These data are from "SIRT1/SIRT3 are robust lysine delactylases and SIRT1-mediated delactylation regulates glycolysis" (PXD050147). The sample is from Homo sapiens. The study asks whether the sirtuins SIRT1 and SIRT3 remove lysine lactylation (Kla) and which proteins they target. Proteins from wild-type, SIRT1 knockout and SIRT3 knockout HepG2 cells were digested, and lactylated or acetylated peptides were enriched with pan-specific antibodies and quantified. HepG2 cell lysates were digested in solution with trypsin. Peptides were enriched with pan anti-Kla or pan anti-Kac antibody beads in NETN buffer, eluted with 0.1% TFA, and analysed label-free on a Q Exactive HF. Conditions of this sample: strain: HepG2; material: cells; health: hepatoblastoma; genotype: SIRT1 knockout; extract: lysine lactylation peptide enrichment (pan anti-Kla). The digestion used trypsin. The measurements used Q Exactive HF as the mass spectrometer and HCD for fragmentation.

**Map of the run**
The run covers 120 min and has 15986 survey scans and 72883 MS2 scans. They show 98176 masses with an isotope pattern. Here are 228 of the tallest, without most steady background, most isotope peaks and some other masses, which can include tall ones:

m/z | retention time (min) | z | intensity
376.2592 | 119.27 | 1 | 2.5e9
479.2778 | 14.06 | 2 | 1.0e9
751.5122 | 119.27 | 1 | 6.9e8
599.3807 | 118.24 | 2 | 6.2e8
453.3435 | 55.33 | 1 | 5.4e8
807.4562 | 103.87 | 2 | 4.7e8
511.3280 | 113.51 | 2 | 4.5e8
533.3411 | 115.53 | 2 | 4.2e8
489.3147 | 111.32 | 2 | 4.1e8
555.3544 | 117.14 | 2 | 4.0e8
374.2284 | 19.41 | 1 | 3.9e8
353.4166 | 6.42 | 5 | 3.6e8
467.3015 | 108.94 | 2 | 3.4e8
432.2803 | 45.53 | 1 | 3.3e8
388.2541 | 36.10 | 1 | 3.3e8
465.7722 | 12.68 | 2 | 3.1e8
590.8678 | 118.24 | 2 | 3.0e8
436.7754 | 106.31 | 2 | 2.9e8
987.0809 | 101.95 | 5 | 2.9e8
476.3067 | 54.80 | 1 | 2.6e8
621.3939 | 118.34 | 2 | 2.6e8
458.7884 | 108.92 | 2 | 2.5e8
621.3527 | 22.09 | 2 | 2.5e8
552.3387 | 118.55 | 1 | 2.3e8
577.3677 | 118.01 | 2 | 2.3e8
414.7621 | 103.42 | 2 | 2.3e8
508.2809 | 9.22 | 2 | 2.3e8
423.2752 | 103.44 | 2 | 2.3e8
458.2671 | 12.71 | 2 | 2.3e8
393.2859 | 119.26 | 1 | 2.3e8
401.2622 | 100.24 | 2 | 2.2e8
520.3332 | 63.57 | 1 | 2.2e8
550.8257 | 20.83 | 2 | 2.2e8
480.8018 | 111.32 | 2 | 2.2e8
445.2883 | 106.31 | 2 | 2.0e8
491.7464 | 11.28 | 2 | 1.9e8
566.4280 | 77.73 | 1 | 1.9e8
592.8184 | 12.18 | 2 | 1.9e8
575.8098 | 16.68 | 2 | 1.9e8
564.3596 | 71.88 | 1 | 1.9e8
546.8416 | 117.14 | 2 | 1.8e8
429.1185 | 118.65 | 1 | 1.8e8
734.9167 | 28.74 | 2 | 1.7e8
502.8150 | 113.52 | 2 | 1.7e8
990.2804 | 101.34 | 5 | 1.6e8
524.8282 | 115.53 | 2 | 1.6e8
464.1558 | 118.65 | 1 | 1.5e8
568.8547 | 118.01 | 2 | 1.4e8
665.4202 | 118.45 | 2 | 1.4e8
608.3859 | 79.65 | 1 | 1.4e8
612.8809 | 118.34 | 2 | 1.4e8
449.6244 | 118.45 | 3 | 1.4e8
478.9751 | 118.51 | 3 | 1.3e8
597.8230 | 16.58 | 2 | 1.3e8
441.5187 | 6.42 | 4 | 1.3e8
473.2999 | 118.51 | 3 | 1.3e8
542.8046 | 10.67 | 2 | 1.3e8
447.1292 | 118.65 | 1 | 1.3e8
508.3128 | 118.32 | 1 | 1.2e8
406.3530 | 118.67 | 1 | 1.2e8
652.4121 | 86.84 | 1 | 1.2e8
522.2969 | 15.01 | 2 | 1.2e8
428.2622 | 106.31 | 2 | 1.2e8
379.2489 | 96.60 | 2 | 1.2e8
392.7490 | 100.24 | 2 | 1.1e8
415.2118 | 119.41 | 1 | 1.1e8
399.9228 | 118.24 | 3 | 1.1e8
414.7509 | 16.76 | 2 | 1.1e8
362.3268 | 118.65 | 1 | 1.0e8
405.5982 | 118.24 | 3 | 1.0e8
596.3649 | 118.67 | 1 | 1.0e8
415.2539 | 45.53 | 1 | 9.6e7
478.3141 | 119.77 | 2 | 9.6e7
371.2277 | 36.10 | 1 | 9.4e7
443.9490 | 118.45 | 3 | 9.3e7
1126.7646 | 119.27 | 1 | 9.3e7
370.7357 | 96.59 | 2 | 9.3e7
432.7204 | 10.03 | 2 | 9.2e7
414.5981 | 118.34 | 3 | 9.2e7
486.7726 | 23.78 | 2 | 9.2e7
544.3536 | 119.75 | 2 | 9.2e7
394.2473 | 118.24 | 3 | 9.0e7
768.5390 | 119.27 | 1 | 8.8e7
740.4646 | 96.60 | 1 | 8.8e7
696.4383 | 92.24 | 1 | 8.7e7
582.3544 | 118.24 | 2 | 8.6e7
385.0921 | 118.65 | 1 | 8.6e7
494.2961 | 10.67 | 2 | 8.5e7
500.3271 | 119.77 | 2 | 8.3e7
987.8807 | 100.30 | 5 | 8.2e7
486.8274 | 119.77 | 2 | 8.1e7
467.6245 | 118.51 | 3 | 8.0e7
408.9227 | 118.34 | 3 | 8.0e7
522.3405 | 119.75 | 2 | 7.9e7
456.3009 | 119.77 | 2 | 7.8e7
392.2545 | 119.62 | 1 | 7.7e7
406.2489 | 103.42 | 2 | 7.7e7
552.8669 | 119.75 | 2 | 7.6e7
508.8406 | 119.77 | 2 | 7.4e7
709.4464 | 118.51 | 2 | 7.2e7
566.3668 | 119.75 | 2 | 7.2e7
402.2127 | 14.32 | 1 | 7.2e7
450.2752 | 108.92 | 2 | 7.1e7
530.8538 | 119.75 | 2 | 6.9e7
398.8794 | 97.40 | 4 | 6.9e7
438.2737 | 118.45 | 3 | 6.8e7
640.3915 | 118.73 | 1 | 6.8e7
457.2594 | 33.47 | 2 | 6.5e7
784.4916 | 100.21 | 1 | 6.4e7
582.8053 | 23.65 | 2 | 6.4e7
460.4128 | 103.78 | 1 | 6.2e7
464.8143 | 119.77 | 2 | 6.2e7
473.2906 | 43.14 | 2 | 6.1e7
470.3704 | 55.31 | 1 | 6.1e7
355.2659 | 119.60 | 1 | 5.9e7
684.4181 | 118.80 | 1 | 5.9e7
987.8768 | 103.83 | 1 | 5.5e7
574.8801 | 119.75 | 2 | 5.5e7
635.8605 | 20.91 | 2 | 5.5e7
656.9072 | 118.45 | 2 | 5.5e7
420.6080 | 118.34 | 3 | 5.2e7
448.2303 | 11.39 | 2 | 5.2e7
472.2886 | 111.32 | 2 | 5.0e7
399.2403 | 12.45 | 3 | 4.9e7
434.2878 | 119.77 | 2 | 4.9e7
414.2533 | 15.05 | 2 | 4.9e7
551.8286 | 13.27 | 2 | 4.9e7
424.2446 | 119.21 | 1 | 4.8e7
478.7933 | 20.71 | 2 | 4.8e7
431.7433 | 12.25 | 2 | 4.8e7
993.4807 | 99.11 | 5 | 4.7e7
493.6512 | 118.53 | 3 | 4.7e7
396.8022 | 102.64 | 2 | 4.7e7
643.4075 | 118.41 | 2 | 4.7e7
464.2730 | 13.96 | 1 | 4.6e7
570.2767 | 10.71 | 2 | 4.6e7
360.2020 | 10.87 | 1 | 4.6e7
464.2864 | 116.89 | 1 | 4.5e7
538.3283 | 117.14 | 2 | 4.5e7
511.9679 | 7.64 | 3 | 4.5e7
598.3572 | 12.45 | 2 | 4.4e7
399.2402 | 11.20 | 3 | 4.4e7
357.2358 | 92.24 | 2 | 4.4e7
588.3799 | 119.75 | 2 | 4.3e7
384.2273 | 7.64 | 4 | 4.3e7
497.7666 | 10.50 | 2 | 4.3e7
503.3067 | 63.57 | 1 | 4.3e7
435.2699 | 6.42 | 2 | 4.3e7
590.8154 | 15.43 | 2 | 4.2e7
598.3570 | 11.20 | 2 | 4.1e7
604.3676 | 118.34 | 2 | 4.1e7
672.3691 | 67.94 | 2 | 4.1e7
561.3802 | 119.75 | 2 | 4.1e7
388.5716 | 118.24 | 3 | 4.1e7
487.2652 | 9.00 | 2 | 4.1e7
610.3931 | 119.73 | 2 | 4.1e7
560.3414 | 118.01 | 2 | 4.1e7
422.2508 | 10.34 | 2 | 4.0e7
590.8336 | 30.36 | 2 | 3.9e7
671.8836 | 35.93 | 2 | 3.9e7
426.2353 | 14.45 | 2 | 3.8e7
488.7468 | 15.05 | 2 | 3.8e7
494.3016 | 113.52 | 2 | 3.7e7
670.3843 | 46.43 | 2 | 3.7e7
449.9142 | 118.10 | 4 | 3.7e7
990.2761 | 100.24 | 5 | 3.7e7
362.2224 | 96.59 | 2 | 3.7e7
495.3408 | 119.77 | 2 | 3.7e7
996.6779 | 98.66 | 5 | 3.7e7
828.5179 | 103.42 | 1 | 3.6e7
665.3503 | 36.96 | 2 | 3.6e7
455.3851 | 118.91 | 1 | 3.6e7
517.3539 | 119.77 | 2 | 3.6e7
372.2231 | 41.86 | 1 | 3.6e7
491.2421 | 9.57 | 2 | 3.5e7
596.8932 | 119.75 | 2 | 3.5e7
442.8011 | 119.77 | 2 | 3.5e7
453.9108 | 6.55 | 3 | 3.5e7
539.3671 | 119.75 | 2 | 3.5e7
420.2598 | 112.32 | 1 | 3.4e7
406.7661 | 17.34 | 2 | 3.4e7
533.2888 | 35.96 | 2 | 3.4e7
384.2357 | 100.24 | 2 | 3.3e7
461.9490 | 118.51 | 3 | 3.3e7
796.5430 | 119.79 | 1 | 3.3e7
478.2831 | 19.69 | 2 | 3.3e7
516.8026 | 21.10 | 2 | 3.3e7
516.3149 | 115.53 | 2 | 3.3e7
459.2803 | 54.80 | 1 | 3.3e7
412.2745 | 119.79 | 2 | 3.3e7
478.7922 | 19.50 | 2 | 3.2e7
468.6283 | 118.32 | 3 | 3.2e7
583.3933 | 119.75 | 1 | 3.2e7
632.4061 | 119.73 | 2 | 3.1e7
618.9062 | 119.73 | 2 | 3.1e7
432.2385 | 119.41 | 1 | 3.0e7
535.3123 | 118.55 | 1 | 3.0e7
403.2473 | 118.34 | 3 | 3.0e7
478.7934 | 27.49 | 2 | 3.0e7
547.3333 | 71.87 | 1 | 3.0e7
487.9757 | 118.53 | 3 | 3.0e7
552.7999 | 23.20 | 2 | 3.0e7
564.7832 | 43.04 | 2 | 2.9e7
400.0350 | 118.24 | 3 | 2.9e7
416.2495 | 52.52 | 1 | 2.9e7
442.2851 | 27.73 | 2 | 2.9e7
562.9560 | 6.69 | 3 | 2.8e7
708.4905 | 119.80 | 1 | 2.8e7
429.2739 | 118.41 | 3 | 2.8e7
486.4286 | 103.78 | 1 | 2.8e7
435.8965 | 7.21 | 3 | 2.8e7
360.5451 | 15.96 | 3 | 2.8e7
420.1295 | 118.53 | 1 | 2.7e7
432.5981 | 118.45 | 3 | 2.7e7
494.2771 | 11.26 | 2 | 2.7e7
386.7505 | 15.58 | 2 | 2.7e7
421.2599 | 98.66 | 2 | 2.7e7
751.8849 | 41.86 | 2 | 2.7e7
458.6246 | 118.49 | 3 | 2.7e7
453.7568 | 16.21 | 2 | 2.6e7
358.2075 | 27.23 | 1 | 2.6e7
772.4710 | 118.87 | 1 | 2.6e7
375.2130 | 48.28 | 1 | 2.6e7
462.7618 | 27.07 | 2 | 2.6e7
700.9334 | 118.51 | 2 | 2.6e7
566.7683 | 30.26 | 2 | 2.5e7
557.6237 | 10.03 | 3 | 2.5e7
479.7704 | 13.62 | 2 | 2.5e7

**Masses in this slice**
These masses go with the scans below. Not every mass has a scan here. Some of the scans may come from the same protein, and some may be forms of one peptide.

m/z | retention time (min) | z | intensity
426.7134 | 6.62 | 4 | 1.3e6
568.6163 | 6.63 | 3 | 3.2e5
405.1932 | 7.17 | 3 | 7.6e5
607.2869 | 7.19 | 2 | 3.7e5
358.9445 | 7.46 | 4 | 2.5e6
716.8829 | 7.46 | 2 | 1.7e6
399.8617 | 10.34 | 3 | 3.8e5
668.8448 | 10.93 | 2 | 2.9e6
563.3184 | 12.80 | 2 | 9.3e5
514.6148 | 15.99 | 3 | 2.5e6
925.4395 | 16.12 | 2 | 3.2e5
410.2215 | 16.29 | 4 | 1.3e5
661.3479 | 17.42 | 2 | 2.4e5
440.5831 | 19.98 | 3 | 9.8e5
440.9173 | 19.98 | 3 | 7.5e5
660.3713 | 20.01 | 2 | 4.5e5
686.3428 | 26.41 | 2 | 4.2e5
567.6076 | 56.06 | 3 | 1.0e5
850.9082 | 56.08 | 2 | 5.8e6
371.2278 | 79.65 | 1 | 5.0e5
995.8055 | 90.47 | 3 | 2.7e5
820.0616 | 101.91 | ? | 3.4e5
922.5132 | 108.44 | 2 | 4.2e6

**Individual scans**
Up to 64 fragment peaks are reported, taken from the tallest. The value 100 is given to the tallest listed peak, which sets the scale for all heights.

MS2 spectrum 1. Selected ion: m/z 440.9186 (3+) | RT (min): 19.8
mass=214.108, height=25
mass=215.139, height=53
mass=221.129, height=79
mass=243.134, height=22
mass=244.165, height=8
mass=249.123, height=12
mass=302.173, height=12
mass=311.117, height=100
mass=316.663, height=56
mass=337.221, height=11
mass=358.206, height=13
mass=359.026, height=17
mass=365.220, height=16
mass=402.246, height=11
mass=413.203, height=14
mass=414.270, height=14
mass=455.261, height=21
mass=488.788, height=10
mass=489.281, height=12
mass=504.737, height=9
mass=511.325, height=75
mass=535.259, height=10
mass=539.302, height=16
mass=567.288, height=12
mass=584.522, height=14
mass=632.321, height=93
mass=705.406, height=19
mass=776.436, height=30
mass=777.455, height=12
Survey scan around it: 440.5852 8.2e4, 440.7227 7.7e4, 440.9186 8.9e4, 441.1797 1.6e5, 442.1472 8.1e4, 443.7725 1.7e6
Peak annotations: {"511.325": "y5", "215.139": "a2", "776.436": "y8", "243.134": "b2", "705.406": "y7", "539.302": "y10++", "365.220": "internal PPAV", "414.270": "y4", "488.788": "y9++"}
Rank 1: LETK(lac)AGHPPAVK isolated at M+1
Probability correct: 0.90

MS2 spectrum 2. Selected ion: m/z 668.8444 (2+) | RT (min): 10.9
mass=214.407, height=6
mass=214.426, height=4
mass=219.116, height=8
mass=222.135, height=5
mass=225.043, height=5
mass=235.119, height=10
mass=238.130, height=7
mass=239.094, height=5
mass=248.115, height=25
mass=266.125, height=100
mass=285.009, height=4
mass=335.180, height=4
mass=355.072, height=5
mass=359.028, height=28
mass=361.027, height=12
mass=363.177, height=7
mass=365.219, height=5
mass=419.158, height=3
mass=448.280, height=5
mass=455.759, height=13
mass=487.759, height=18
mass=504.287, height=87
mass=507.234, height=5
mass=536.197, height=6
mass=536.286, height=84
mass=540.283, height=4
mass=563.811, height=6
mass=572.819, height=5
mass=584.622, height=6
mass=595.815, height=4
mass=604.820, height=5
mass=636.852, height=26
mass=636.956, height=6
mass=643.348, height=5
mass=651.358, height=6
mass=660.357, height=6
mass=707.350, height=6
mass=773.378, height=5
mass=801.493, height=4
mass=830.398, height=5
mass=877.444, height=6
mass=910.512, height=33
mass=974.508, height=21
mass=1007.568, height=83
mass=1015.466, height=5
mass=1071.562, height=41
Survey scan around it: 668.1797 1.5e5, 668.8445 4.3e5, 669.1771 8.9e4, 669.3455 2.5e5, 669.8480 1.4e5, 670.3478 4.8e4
Peak annotations: {"266.125": "b3", "504.287": "y10-CH4SO++", "536.286": "y10++", "1007.568": "y10-CH4SO", "1071.562": "y10", "910.512": "y9-CH4SO", "248.115": "b3-H2O", "974.508": "y9", "487.759": "y9++", "455.759": "y9-CH4SO++", "235.119": "internal HP", "238.130": "a3", "363.177": "b4", "707.350": "y6", "365.219": "internal PPAV", "643.348": "y6-CH4SO", "507.234": "y5"}
Rank 1: AGHPPAVK(lac)AGGM(ox)R
Probability correct: 0.75

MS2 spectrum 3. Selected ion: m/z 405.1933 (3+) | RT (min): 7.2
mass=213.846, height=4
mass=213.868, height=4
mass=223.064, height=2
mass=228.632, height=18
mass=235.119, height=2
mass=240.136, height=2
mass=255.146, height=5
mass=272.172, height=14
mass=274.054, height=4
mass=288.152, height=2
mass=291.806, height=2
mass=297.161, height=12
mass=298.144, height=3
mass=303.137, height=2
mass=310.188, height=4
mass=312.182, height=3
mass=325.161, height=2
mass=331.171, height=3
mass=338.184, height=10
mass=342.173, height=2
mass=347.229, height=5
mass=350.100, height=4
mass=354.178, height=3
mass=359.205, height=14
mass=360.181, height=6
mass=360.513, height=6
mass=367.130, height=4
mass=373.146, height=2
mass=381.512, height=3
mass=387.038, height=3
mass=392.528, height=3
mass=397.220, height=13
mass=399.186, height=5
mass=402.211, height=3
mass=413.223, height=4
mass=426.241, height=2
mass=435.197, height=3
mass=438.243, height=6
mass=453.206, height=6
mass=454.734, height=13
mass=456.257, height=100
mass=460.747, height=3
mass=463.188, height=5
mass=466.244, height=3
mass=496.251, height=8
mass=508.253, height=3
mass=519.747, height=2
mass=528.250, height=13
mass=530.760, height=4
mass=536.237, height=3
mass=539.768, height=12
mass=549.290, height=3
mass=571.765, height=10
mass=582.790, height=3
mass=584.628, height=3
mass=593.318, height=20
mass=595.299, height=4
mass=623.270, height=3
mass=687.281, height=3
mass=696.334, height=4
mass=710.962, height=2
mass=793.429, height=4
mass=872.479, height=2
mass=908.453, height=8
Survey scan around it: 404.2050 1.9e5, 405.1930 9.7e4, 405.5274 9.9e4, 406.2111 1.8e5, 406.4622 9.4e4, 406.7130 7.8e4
Peak annotations: {"456.257": "y4", "593.318": "y5", "228.632": "y4++", "272.172": "y2", "359.205": "y3", "454.734": "y7++", "528.250": "y8++", "397.220": "y6++", "539.768": "y9-CH4SO++", "297.161": "y5++", "571.765": "y9++", "338.184": "internal K(lac)H", "496.251": "y8-CH4SO++", "908.453": "y7", "438.243": "y4-H2O", "453.206": "internal DK(lac)H", "399.186": "precursor-H2O+++", "255.146": "y2-NH3", "463.188": "b8-NH3++", "310.188": "internal K(lac)H-CO", "793.429": "y6", "350.100": "internal SM(ox)D", "381.512": "y9+++", "342.173": "y3-NH3", "235.119": "internal HP", "288.152": "y5-H2O++"}
Rank 1: ASM(ox)DK(lac)HPSPR
Probability correct: 0.90

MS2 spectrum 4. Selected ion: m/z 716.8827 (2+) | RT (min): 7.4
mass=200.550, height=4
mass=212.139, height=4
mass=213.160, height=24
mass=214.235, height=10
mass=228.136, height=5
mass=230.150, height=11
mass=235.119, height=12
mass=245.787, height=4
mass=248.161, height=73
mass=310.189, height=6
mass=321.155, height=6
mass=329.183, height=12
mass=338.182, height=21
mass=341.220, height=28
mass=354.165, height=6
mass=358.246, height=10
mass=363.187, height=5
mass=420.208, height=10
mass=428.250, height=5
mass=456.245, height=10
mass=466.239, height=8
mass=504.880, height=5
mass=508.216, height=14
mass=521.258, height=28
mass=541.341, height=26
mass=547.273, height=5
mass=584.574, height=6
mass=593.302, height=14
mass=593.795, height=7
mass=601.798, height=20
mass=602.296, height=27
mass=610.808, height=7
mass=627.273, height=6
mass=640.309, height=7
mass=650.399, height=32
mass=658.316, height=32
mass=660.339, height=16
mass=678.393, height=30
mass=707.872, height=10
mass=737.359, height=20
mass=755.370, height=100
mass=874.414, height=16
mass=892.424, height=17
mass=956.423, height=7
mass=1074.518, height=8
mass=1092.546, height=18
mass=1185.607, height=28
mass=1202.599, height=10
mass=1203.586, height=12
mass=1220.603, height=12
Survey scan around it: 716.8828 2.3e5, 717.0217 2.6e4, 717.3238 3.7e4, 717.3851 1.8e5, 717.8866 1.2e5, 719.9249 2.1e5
Peak annotations: {"755.370": "y7", "248.161": "y2", "650.399": "a5", "658.316": "y6", "678.393": "b5", "341.220": "b3", "521.258": "y5", "1185.607": "b10", "602.296": "y10-NH3++", "541.341": "b4", "213.160": "b2", "338.182": "internal K(lac)H", "601.798": "y10-H2O++", "737.359": "y7-H2O", "1092.546": "y9", "892.424": "y8", "660.339": "y11++", "874.414": "y8-H2O", "593.302": "b10++", "508.216": "internal PHTGD", "1203.586": "y10-NH3", "235.119": "internal HP", "1220.603": "y10", "329.183": "internal QK(lac)", "230.150": "y2-H2O", "420.208": "y4", "1202.599": "y10-H2O", "707.872": "precursor-H2O++", "466.239": "internal QK(lac)H", "610.808": "y10++", "640.309": "y6-H2O", "310.189": "internal K(lac)H-CO", "428.250": "internal VQK(lac)", "228.136": "internal VQ", "363.187": "y3"}
Rank 1: IVQK(lac)HPHTGDTK
Probability correct: 0.75

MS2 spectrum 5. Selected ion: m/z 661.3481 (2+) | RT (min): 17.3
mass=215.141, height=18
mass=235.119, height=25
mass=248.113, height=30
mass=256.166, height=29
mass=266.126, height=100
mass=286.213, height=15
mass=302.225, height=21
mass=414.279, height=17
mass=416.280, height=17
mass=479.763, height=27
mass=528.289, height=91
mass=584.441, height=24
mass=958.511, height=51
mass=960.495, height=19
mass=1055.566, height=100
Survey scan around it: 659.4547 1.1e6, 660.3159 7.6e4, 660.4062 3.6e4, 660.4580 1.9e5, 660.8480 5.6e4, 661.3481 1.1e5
Peak annotations: {"266.126": "b3", "1055.566": "y10", "528.289": "y10++", "958.511": "b10", "248.113": "b3-H2O", "479.763": "b10++", "235.119": "internal HP"}
Rank 1: AGHPPAVK(lac)AGGMR isolated at M+1
Probability correct: 0.40

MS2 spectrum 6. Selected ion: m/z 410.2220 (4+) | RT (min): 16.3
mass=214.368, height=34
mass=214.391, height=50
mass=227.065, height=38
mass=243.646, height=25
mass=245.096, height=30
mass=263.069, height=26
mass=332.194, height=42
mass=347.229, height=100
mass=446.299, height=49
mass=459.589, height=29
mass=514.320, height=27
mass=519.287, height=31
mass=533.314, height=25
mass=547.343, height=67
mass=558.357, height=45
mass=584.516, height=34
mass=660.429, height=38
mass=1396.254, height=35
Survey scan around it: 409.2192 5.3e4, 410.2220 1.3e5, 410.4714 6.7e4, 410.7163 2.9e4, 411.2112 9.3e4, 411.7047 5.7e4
Peak annotations: {"347.229": "y2", "547.343": "y4", "446.299": "y3", "227.065": "b2-H2O", "660.429": "y5", "514.320": "internal LTVK(lac)"}
Rank 1: EDSQRPGAHLTVK(lac)K
Probability correct: 0.40

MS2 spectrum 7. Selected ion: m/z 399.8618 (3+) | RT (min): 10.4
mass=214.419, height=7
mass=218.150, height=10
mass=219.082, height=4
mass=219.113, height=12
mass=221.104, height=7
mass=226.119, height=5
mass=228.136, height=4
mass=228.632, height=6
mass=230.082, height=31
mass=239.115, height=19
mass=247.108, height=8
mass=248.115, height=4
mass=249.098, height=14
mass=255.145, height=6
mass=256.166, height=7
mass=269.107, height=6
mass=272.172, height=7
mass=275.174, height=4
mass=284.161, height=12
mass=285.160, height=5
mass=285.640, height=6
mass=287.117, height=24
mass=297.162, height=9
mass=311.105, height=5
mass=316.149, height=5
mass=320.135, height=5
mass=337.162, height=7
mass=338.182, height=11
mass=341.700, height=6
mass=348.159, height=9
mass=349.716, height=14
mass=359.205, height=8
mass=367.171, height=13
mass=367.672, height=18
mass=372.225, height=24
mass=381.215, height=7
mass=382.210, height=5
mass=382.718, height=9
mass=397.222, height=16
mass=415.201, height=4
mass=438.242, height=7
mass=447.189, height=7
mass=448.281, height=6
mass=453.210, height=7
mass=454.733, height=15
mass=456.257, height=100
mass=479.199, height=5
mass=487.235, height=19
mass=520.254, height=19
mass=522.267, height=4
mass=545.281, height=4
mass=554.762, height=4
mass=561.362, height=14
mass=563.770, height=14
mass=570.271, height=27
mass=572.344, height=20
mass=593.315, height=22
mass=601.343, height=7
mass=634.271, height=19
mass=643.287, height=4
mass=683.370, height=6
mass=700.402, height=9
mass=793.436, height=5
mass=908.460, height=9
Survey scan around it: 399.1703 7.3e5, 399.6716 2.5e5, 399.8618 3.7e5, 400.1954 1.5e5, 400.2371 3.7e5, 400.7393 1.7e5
Compared with scan 3, the neutral mass is about 15.99 Da lighter. The peaks in common include scan 3's y4, y4++, y5, y5++, y6, y6++, y7 and y7++. Moved by the same mass, divided by the ion's charge: scan 3's y8++ to 520.254, y9++ to 563.770.
Peak annotations: {"456.257": "y4", "593.315": "y5", "520.254": "y8++", "397.222": "y6++", "454.733": "y7++", "563.770": "y9++", "297.162": "y5++", "908.460": "y7", "359.205": "y3", "272.172": "y2", "438.242": "y4-H2O", "447.189": "internal MDK(lac)", "453.210": "internal DK(lac)H", "255.145": "y2-NH3", "228.632": "y4++", "793.436": "y6", "522.267": "internal K(lac)HPS", "554.762": "y9-H2O++"}
Rank 1: ASMDK(lac)HPSPR
Probability correct: 0.90

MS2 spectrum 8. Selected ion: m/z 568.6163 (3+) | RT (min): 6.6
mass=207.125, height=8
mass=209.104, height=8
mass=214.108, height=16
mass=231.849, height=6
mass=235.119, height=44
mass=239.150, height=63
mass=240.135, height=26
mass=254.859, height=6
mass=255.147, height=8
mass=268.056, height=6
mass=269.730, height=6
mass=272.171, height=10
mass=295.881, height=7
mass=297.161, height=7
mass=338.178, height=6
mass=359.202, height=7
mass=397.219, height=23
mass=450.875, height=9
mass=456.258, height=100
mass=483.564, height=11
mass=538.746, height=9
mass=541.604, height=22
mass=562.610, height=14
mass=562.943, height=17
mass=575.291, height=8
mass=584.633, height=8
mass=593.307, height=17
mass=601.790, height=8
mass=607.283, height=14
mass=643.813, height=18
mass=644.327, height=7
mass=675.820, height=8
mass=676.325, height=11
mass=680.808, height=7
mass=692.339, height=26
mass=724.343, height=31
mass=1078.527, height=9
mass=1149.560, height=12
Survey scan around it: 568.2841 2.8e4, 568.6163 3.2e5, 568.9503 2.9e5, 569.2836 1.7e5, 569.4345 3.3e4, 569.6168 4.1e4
Relative to scan 3, this peptide measures about 490.27 Da heavier. Recurring here: that scan's y2, y3, y4, y5, y5++ and y6++.
Peak annotations: {"456.258": "y4", "239.150": "b2-H2O", "235.119": "internal PH", "724.343": "y12++", "240.135": "b2-NH3", "692.339": "y12-CH4SO++", "397.219": "y6++", "643.813": "y11-CH4SO++", "562.943": "precursor-NH3+++", "593.307": "y5", "562.610": "precursor-H2O+++", "607.283": "y10++", "1149.560": "y10-CH4SO", "676.325": "y11++ 13C", "272.171": "y2", "1078.527": "y9-CH4SO", "450.875": "y11+++", "209.104": "internal HA", "255.147": "y2-NH3", "207.125": "internal PH-CO", "675.820": "y11++", "297.161": "y5++", "359.202": "y3"}
Rank 1: QKPHASM(ox)DK(lac)HPSPR
Probability correct: 0.90

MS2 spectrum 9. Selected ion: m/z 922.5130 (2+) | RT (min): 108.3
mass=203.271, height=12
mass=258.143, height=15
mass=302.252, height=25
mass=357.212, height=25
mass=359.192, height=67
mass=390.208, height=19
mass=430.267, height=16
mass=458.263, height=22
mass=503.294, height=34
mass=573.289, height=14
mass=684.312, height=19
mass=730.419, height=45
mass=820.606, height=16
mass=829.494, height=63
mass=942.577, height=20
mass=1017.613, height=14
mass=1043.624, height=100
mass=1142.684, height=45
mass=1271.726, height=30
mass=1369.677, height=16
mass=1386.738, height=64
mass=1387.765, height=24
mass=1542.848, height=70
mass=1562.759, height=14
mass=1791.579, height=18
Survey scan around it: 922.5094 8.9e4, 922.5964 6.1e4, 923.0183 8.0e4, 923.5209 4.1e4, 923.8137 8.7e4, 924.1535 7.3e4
Peak annotations: {"1043.624": "y9", "1542.848": "y14", "359.192": "b3", "1386.738": "y12", "829.494": "y7", "1142.684": "y10", "730.419": "y6", "503.294": "y4", "1271.726": "y11", "357.212": "internal K(lac)GV", "458.263": "b4", "942.577": "y8", "684.312": "b6-H2O", "390.208": "y3", "430.267": "a4", "258.143": "internal K(lac)G", "573.289": "b5"}
Rank 1: TK(lac)GVDEVTIVNILTNR
Probability correct: 0.75

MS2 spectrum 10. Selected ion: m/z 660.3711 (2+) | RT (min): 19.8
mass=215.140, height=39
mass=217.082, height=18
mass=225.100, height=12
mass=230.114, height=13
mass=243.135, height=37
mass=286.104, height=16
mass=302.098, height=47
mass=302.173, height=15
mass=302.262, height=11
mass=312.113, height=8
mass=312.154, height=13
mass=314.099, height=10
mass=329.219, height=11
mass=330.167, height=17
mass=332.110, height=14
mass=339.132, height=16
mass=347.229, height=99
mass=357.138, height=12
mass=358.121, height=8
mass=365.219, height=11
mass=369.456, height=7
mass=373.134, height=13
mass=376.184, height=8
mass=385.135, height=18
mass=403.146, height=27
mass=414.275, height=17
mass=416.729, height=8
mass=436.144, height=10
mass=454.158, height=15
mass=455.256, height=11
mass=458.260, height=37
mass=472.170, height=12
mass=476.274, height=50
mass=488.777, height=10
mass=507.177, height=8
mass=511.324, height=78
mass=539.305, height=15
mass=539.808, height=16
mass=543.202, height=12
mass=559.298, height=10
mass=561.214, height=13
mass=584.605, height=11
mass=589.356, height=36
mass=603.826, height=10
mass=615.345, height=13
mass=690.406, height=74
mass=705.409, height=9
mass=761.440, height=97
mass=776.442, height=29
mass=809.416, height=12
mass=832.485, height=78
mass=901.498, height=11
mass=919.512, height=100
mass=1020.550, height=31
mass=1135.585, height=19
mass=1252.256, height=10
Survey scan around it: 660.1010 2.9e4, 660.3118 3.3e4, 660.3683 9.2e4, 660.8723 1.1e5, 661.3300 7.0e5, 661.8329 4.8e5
Peak annotations: {"511.324": "y5", "215.140": "a2", "243.135": "b2", "776.442": "y8", "414.275": "y4", "539.808": "y10++ 13C", "539.305": "y10++", "615.345": "b5", "809.416": "b7", "603.826": "y11++", "488.777": "y9++", "705.409": "y7"}
Rank 1: LETK(lac)AGHPPAVK
Probability correct: 0.85

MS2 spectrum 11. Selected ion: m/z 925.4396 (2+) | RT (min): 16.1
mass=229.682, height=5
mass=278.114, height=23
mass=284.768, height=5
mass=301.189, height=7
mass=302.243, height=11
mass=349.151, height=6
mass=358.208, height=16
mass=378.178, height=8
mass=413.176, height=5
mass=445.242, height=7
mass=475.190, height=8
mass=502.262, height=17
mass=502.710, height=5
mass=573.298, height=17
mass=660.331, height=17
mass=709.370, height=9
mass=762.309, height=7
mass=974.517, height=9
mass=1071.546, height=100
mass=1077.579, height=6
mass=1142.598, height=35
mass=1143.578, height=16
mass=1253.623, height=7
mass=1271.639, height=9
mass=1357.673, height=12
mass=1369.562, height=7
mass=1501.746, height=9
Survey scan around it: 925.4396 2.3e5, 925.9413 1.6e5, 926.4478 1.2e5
Peak annotations: {"1071.546": "y11", "1142.598": "y12", "278.114": "b3", "502.262": "y6", "660.331": "y8", "573.298": "y7", "358.208": "y4", "1357.673": "y14", "1501.746": "y16", "475.190": "b6-H2O", "301.189": "y3", "445.242": "y5", "1253.623": "y13-NH3", "762.309": "b9-NH3", "349.151": "b4"}
Rank 1: GGYAGSSQAPNK(lac)SAGSGPGK
Probability correct: 0.90

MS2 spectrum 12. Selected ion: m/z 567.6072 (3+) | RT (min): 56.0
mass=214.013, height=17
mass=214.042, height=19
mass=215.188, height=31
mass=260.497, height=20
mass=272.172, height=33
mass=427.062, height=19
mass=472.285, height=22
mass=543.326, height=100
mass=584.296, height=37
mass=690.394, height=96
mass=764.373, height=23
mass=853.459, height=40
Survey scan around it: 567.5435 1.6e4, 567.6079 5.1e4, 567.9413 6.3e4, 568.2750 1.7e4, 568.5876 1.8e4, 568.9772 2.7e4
Peak annotations: {"543.326": "y4", "690.394": "y5", "853.459": "y6", "272.172": "y2", "472.285": "y3"}
Rank 1: SSGPYGGGGQYFAK(lac)PR
Probability correct: 0.40

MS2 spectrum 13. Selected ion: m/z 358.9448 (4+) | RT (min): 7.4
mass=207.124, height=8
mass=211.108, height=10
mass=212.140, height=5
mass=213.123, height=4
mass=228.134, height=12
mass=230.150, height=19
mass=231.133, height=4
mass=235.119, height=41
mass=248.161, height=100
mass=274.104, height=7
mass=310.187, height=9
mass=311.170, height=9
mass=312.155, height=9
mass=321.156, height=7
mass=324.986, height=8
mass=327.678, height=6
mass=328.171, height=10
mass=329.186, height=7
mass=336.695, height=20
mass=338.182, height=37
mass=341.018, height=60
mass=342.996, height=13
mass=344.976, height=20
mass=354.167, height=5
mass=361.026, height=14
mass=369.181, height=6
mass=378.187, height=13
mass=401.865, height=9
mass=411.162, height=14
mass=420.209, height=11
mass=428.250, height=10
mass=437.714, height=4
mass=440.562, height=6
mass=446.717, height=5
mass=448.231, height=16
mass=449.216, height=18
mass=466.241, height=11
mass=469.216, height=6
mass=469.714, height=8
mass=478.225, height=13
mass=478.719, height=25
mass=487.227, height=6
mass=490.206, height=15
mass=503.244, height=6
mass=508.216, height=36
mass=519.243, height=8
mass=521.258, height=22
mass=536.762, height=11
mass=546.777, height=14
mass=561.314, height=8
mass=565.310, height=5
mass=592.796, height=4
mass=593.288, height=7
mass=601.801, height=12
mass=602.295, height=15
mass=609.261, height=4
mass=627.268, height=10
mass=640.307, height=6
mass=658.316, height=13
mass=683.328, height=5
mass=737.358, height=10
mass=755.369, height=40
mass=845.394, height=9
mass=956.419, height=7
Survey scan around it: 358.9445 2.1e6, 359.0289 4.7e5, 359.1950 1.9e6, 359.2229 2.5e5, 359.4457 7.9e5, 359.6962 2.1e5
Peak annotations: {"248.161": "y2", "755.369": "y7", "508.216": "internal PHTGD", "521.258": "y5", "230.150": "y2-H2O", "602.295": "y10-NH3++", "546.777": "y9++", "411.162": "internal HTGD", "658.316": "y6", "378.187": "y7++", "601.801": "y10-H2O++", "466.241": "internal QK(lac)H", "420.209": "y4", "737.358": "y7-H2O", "428.250": "internal VQK(lac)", "274.104": "internal TGD", "369.181": "y7-H2O++", "440.562": "y11+++", "503.244": "y5-H2O", "640.307": "y6-H2O", "446.717": "y8++", "565.310": "internal VQK(lac)H", "609.261": "internal PHTGDT", "231.133": "y2-NH3", "437.714": "y8-H2O++"}
Rank 1: IVQK(lac)HPHTGDTK
Probability correct: 0.75

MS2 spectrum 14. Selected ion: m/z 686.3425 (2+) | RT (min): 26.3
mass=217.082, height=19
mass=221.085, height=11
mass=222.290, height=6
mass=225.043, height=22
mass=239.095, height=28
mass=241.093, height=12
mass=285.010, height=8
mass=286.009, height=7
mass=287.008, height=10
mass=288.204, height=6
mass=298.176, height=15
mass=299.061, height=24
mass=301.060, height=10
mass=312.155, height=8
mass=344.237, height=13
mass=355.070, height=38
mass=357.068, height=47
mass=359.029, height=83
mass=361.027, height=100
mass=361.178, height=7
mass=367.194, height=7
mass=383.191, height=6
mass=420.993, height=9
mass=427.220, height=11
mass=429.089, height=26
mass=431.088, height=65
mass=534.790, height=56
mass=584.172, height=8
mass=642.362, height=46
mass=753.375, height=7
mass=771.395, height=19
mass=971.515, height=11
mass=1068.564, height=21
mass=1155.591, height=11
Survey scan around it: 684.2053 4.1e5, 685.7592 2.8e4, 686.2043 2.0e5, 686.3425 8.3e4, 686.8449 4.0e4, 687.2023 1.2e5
Peak annotations: {"534.790": "y8++", "642.362": "y5", "1068.564": "y8", "217.082": "b2", "771.395": "y6", "427.220": "internal PK(lac)E", "971.515": "y7", "1155.591": "y9", "753.375": "y6-H2O", "288.204": "y2"}
Rank 1: SESPK(lac)EPEQLR
Probability correct: 0.75

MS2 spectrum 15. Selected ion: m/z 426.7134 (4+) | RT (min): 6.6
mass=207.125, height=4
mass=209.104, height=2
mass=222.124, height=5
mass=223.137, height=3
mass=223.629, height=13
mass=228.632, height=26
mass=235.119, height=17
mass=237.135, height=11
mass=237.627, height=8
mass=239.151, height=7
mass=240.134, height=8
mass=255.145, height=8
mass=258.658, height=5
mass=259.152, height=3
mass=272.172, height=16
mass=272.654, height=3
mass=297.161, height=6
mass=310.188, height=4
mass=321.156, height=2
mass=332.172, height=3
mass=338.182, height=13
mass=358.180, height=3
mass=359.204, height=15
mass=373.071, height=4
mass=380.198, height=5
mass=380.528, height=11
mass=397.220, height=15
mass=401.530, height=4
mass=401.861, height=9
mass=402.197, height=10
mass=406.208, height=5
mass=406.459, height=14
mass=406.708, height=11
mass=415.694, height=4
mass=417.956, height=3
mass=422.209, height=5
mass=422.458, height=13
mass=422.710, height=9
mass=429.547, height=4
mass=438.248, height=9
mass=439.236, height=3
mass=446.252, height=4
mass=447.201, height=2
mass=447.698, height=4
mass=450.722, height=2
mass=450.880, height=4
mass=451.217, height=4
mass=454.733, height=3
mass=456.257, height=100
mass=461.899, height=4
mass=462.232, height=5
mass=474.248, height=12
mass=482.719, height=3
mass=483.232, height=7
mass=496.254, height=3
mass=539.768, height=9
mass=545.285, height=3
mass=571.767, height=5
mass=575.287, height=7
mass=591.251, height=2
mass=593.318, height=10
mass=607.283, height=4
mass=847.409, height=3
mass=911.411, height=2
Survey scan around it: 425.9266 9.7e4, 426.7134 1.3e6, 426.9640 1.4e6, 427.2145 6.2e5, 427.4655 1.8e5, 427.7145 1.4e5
Same neutral mass as scan 8, at another charge and at about the same time. The peaks in common include that scan's y2, y3, y4, y5, y5++, y6++, y10++ and y11+++.
Peak annotations: {"456.257": "y4", "228.632": "y4++", "235.119": "internal PH", "272.172": "y2", "359.204": "y3", "397.220": "y6++", "422.458": "precursor-NH3++++", "338.182": "internal K(lac)H", "474.248": "b4-NH3", "237.135": "b4-H2O++", "593.318": "y5", "438.248": "y4-H2O", "539.768": "y9-CH4SO++", "422.710": "precursor-NH3++++ 13C", "237.627": "b4-NH3++", "255.145": "y2-NH3", "240.134": "b2-NH3", "483.232": "y12+++", "575.287": "y10-CH4SO++", "239.151": "b2-H2O", "297.161": "y5++", "422.209": "precursor-H2O++++", "571.767": "y9++", "451.217": "y11+++ 13C", "310.188": "internal K(lac)H-CO", "607.283": "y10++", "447.698": "b8-NH3++", "450.880": "y11+++", "207.125": "internal PH-CO", "545.285": "b5-NH3", "439.236": "y4-NH3", "454.733": "y7++", "847.409": "b8-CH4SO", "272.654": "b5-H2O++", "911.411": "b8", "447.201": "b8-H2O++", "209.104": "internal HA"}
Rank 1: QKPHASM(ox)DK(lac)HPSPR
Probability correct: 0.90

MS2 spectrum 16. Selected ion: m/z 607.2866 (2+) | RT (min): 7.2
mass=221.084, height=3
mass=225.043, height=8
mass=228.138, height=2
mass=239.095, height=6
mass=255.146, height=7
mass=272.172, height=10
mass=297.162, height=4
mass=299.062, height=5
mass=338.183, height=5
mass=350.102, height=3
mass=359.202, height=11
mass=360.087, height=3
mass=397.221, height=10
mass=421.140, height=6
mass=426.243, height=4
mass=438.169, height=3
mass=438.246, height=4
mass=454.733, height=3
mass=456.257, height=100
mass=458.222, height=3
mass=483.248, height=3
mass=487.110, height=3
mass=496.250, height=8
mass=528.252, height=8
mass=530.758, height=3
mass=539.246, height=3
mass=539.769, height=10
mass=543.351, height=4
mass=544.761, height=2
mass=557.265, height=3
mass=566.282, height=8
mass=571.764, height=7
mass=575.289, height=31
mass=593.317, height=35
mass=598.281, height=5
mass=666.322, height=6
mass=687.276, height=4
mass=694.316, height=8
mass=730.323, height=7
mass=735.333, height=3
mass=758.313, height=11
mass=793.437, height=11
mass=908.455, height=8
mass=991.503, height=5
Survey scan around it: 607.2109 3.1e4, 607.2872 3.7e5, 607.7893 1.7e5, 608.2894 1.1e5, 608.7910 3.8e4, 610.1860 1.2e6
Same neutral mass as scan 3, in a different charge state and at about the same time. Recurring here: that scan's y5, y5++, y6, y6++, y7, y7++, y8++ and y9++.
Peak annotations: {"456.257": "y4", "593.317": "y5", "575.289": "precursor-CH4SO++", "758.313": "b6", "793.437": "y6", "359.202": "y3", "272.172": "y2", "397.221": "y6++", "539.769": "y9-CH4SO++", "528.252": "y8++", "496.250": "y8-CH4SO++", "694.316": "b6-CH4SO", "908.455": "y7", "730.323": "a6", "255.146": "y2-NH3", "571.764": "y9++", "421.140": "b4", "598.281": "precursor-H2O++", "991.503": "y8-CH4SO", "338.183": "internal K(lac)H", "297.162": "y5++", "438.246": "y4-H2O", "350.102": "internal SM(ox)D", "454.733": "y7++"}
Rank 1: ASM(ox)DK(lac)HPSPR
Probability correct: 0.90

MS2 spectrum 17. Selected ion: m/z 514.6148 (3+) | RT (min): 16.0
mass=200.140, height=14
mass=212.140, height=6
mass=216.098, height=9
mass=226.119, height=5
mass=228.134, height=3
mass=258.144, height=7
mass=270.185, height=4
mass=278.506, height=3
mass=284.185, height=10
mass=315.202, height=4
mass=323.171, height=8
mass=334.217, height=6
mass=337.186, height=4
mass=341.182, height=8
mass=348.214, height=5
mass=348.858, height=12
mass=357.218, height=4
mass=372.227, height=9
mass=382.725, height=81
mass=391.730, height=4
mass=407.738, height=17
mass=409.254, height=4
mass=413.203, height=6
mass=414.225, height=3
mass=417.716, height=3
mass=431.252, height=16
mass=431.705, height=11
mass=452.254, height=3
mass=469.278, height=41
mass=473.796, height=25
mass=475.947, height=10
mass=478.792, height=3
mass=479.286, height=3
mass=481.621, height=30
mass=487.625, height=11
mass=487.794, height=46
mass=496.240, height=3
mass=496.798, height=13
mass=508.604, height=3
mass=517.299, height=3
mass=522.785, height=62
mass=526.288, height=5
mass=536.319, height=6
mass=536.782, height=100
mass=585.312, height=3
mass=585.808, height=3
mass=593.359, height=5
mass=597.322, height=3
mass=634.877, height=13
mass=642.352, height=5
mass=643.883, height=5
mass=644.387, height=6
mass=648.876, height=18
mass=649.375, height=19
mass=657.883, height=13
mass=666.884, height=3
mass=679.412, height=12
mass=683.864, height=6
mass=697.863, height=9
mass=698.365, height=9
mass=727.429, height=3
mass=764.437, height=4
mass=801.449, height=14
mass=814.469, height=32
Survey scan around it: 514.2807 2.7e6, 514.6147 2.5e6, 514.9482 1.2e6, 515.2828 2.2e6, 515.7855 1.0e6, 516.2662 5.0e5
Peak annotations: none made
Rank 1: none found

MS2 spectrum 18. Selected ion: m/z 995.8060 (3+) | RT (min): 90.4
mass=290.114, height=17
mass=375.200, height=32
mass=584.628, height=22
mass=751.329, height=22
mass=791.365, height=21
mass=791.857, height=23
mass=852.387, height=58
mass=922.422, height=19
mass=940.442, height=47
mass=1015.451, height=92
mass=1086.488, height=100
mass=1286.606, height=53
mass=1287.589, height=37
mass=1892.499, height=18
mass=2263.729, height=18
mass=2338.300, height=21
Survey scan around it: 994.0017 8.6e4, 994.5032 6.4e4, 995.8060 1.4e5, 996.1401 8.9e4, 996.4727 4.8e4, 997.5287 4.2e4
Peak annotations: {"1086.488": "y9", "1015.451": "y8", "852.387": "y7", "1286.606": "y10", "940.442": "b9", "375.200": "y3", "791.365": "b16-H2O++", "922.422": "b9-H2O"}
Rank 1: LSLEGDHSTPPSAYGSVK(lac)AYTNFDAER isolated at M+1
Probability correct: 0.40

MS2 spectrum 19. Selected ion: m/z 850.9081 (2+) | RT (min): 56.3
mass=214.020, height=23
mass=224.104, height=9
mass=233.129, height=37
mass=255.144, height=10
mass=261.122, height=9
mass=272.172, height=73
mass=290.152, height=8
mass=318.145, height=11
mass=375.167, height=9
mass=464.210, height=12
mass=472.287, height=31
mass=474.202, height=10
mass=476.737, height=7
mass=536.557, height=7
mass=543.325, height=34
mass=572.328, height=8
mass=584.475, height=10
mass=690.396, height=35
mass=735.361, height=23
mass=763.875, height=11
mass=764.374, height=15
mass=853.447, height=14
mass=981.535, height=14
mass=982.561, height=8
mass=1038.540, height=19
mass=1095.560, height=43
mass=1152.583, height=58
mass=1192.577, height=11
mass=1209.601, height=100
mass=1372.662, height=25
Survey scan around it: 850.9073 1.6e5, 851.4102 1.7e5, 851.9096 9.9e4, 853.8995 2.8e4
Peak annotations: {"1209.601": "y11", "272.172": "y2", "1152.583": "y10", "1095.560": "y9", "233.129": "internal PY-CO", "690.396": "y5", "543.325": "y4", "472.287": "y3", "1372.662": "y12", "735.361": "y13++", "1038.540": "y8", "764.374": "y14++ 13C", "853.447": "y6", "1192.577": "y11-NH3", "763.875": "y14++", "318.145": "internal GPY", "474.202": "b5-H2O", "255.144": "y2-NH3", "261.122": "internal PY", "375.167": "internal GPYG"}
Rank 1: SSGPYGGGGQYFAK(lac)PR
Probability correct: 0.75

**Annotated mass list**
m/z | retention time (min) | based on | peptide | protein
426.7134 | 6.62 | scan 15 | QKPHASM(ox)DK(lac)HPSPR | DAP
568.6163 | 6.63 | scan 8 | QKPHASM(ox)DK(lac)HPSPR | DAP
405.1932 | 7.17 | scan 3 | ASM(ox)DK(lac)HPSPR | DAP
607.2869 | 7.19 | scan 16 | ASM(ox)DK(lac)HPSPR | DAP
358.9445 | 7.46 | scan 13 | IVQK(lac)HPHTGDTK (uncertain) | DAP, if the peptide is right
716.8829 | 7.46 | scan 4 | IVQK(lac)HPHTGDTK (uncertain) | DAP, if the peptide is right
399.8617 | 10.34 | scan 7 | ASMDK(lac)HPSPR | DAP
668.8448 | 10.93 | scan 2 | AGHPPAVK(lac)AGGM(ox)R (uncertain) | DAP, if the peptide is right
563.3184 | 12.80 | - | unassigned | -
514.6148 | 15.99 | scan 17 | unassigned | -
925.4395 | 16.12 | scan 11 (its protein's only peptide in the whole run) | GGYAGSSQAPNK(lac)SAGSGPGK | UBAP2 (rests on one peptide)
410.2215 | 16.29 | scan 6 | EDSQRPGAHLTVK(lac)K (only a guess) | HNRNPA1 (or a close relative), if the peptide is right
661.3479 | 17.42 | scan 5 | AGHPPAVK(lac)AGGMR isolated at M+1 (only a guess) | DAP, if the peptide is right
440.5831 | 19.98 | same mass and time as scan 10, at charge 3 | LETK(lac)AGHPPAVK | DAP
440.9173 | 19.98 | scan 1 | LETK(lac)AGHPPAVK isolated at M+1 | DAP
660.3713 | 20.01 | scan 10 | LETK(lac)AGHPPAVK | DAP
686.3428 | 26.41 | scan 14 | SESPK(lac)EPEQLR (uncertain) | HNRNPA1 (or a close relative), if the peptide is right
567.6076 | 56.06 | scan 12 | SSGPYGGGGQYFAK(lac)PR (only a guess) | HNRNPA1, if the peptide is right
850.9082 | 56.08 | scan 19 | SSGPYGGGGQYFAK(lac)PR (uncertain) | HNRNPA1, if the peptide is right
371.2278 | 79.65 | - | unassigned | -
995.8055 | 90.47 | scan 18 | LSLEGDHSTPPSAYGSVK(lac)AYTNFDAER isolated at M+1 (only a guess) | ANXA2 (or a close relative), if the peptide is right
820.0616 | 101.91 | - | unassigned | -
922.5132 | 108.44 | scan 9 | TK(lac)GVDEVTIVNILTNR (uncertain) | ANXA2, if the peptide is right

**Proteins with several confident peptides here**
- Scans 1, 3, 7, 8, 10, 15 and 16: 3 peptides of Death-associated protein 1 (DAP, P51397). These scans cover residues 9-20 and 80-93 of its 102 residues. Scans 2, 4, 5 and 13 may belong here too.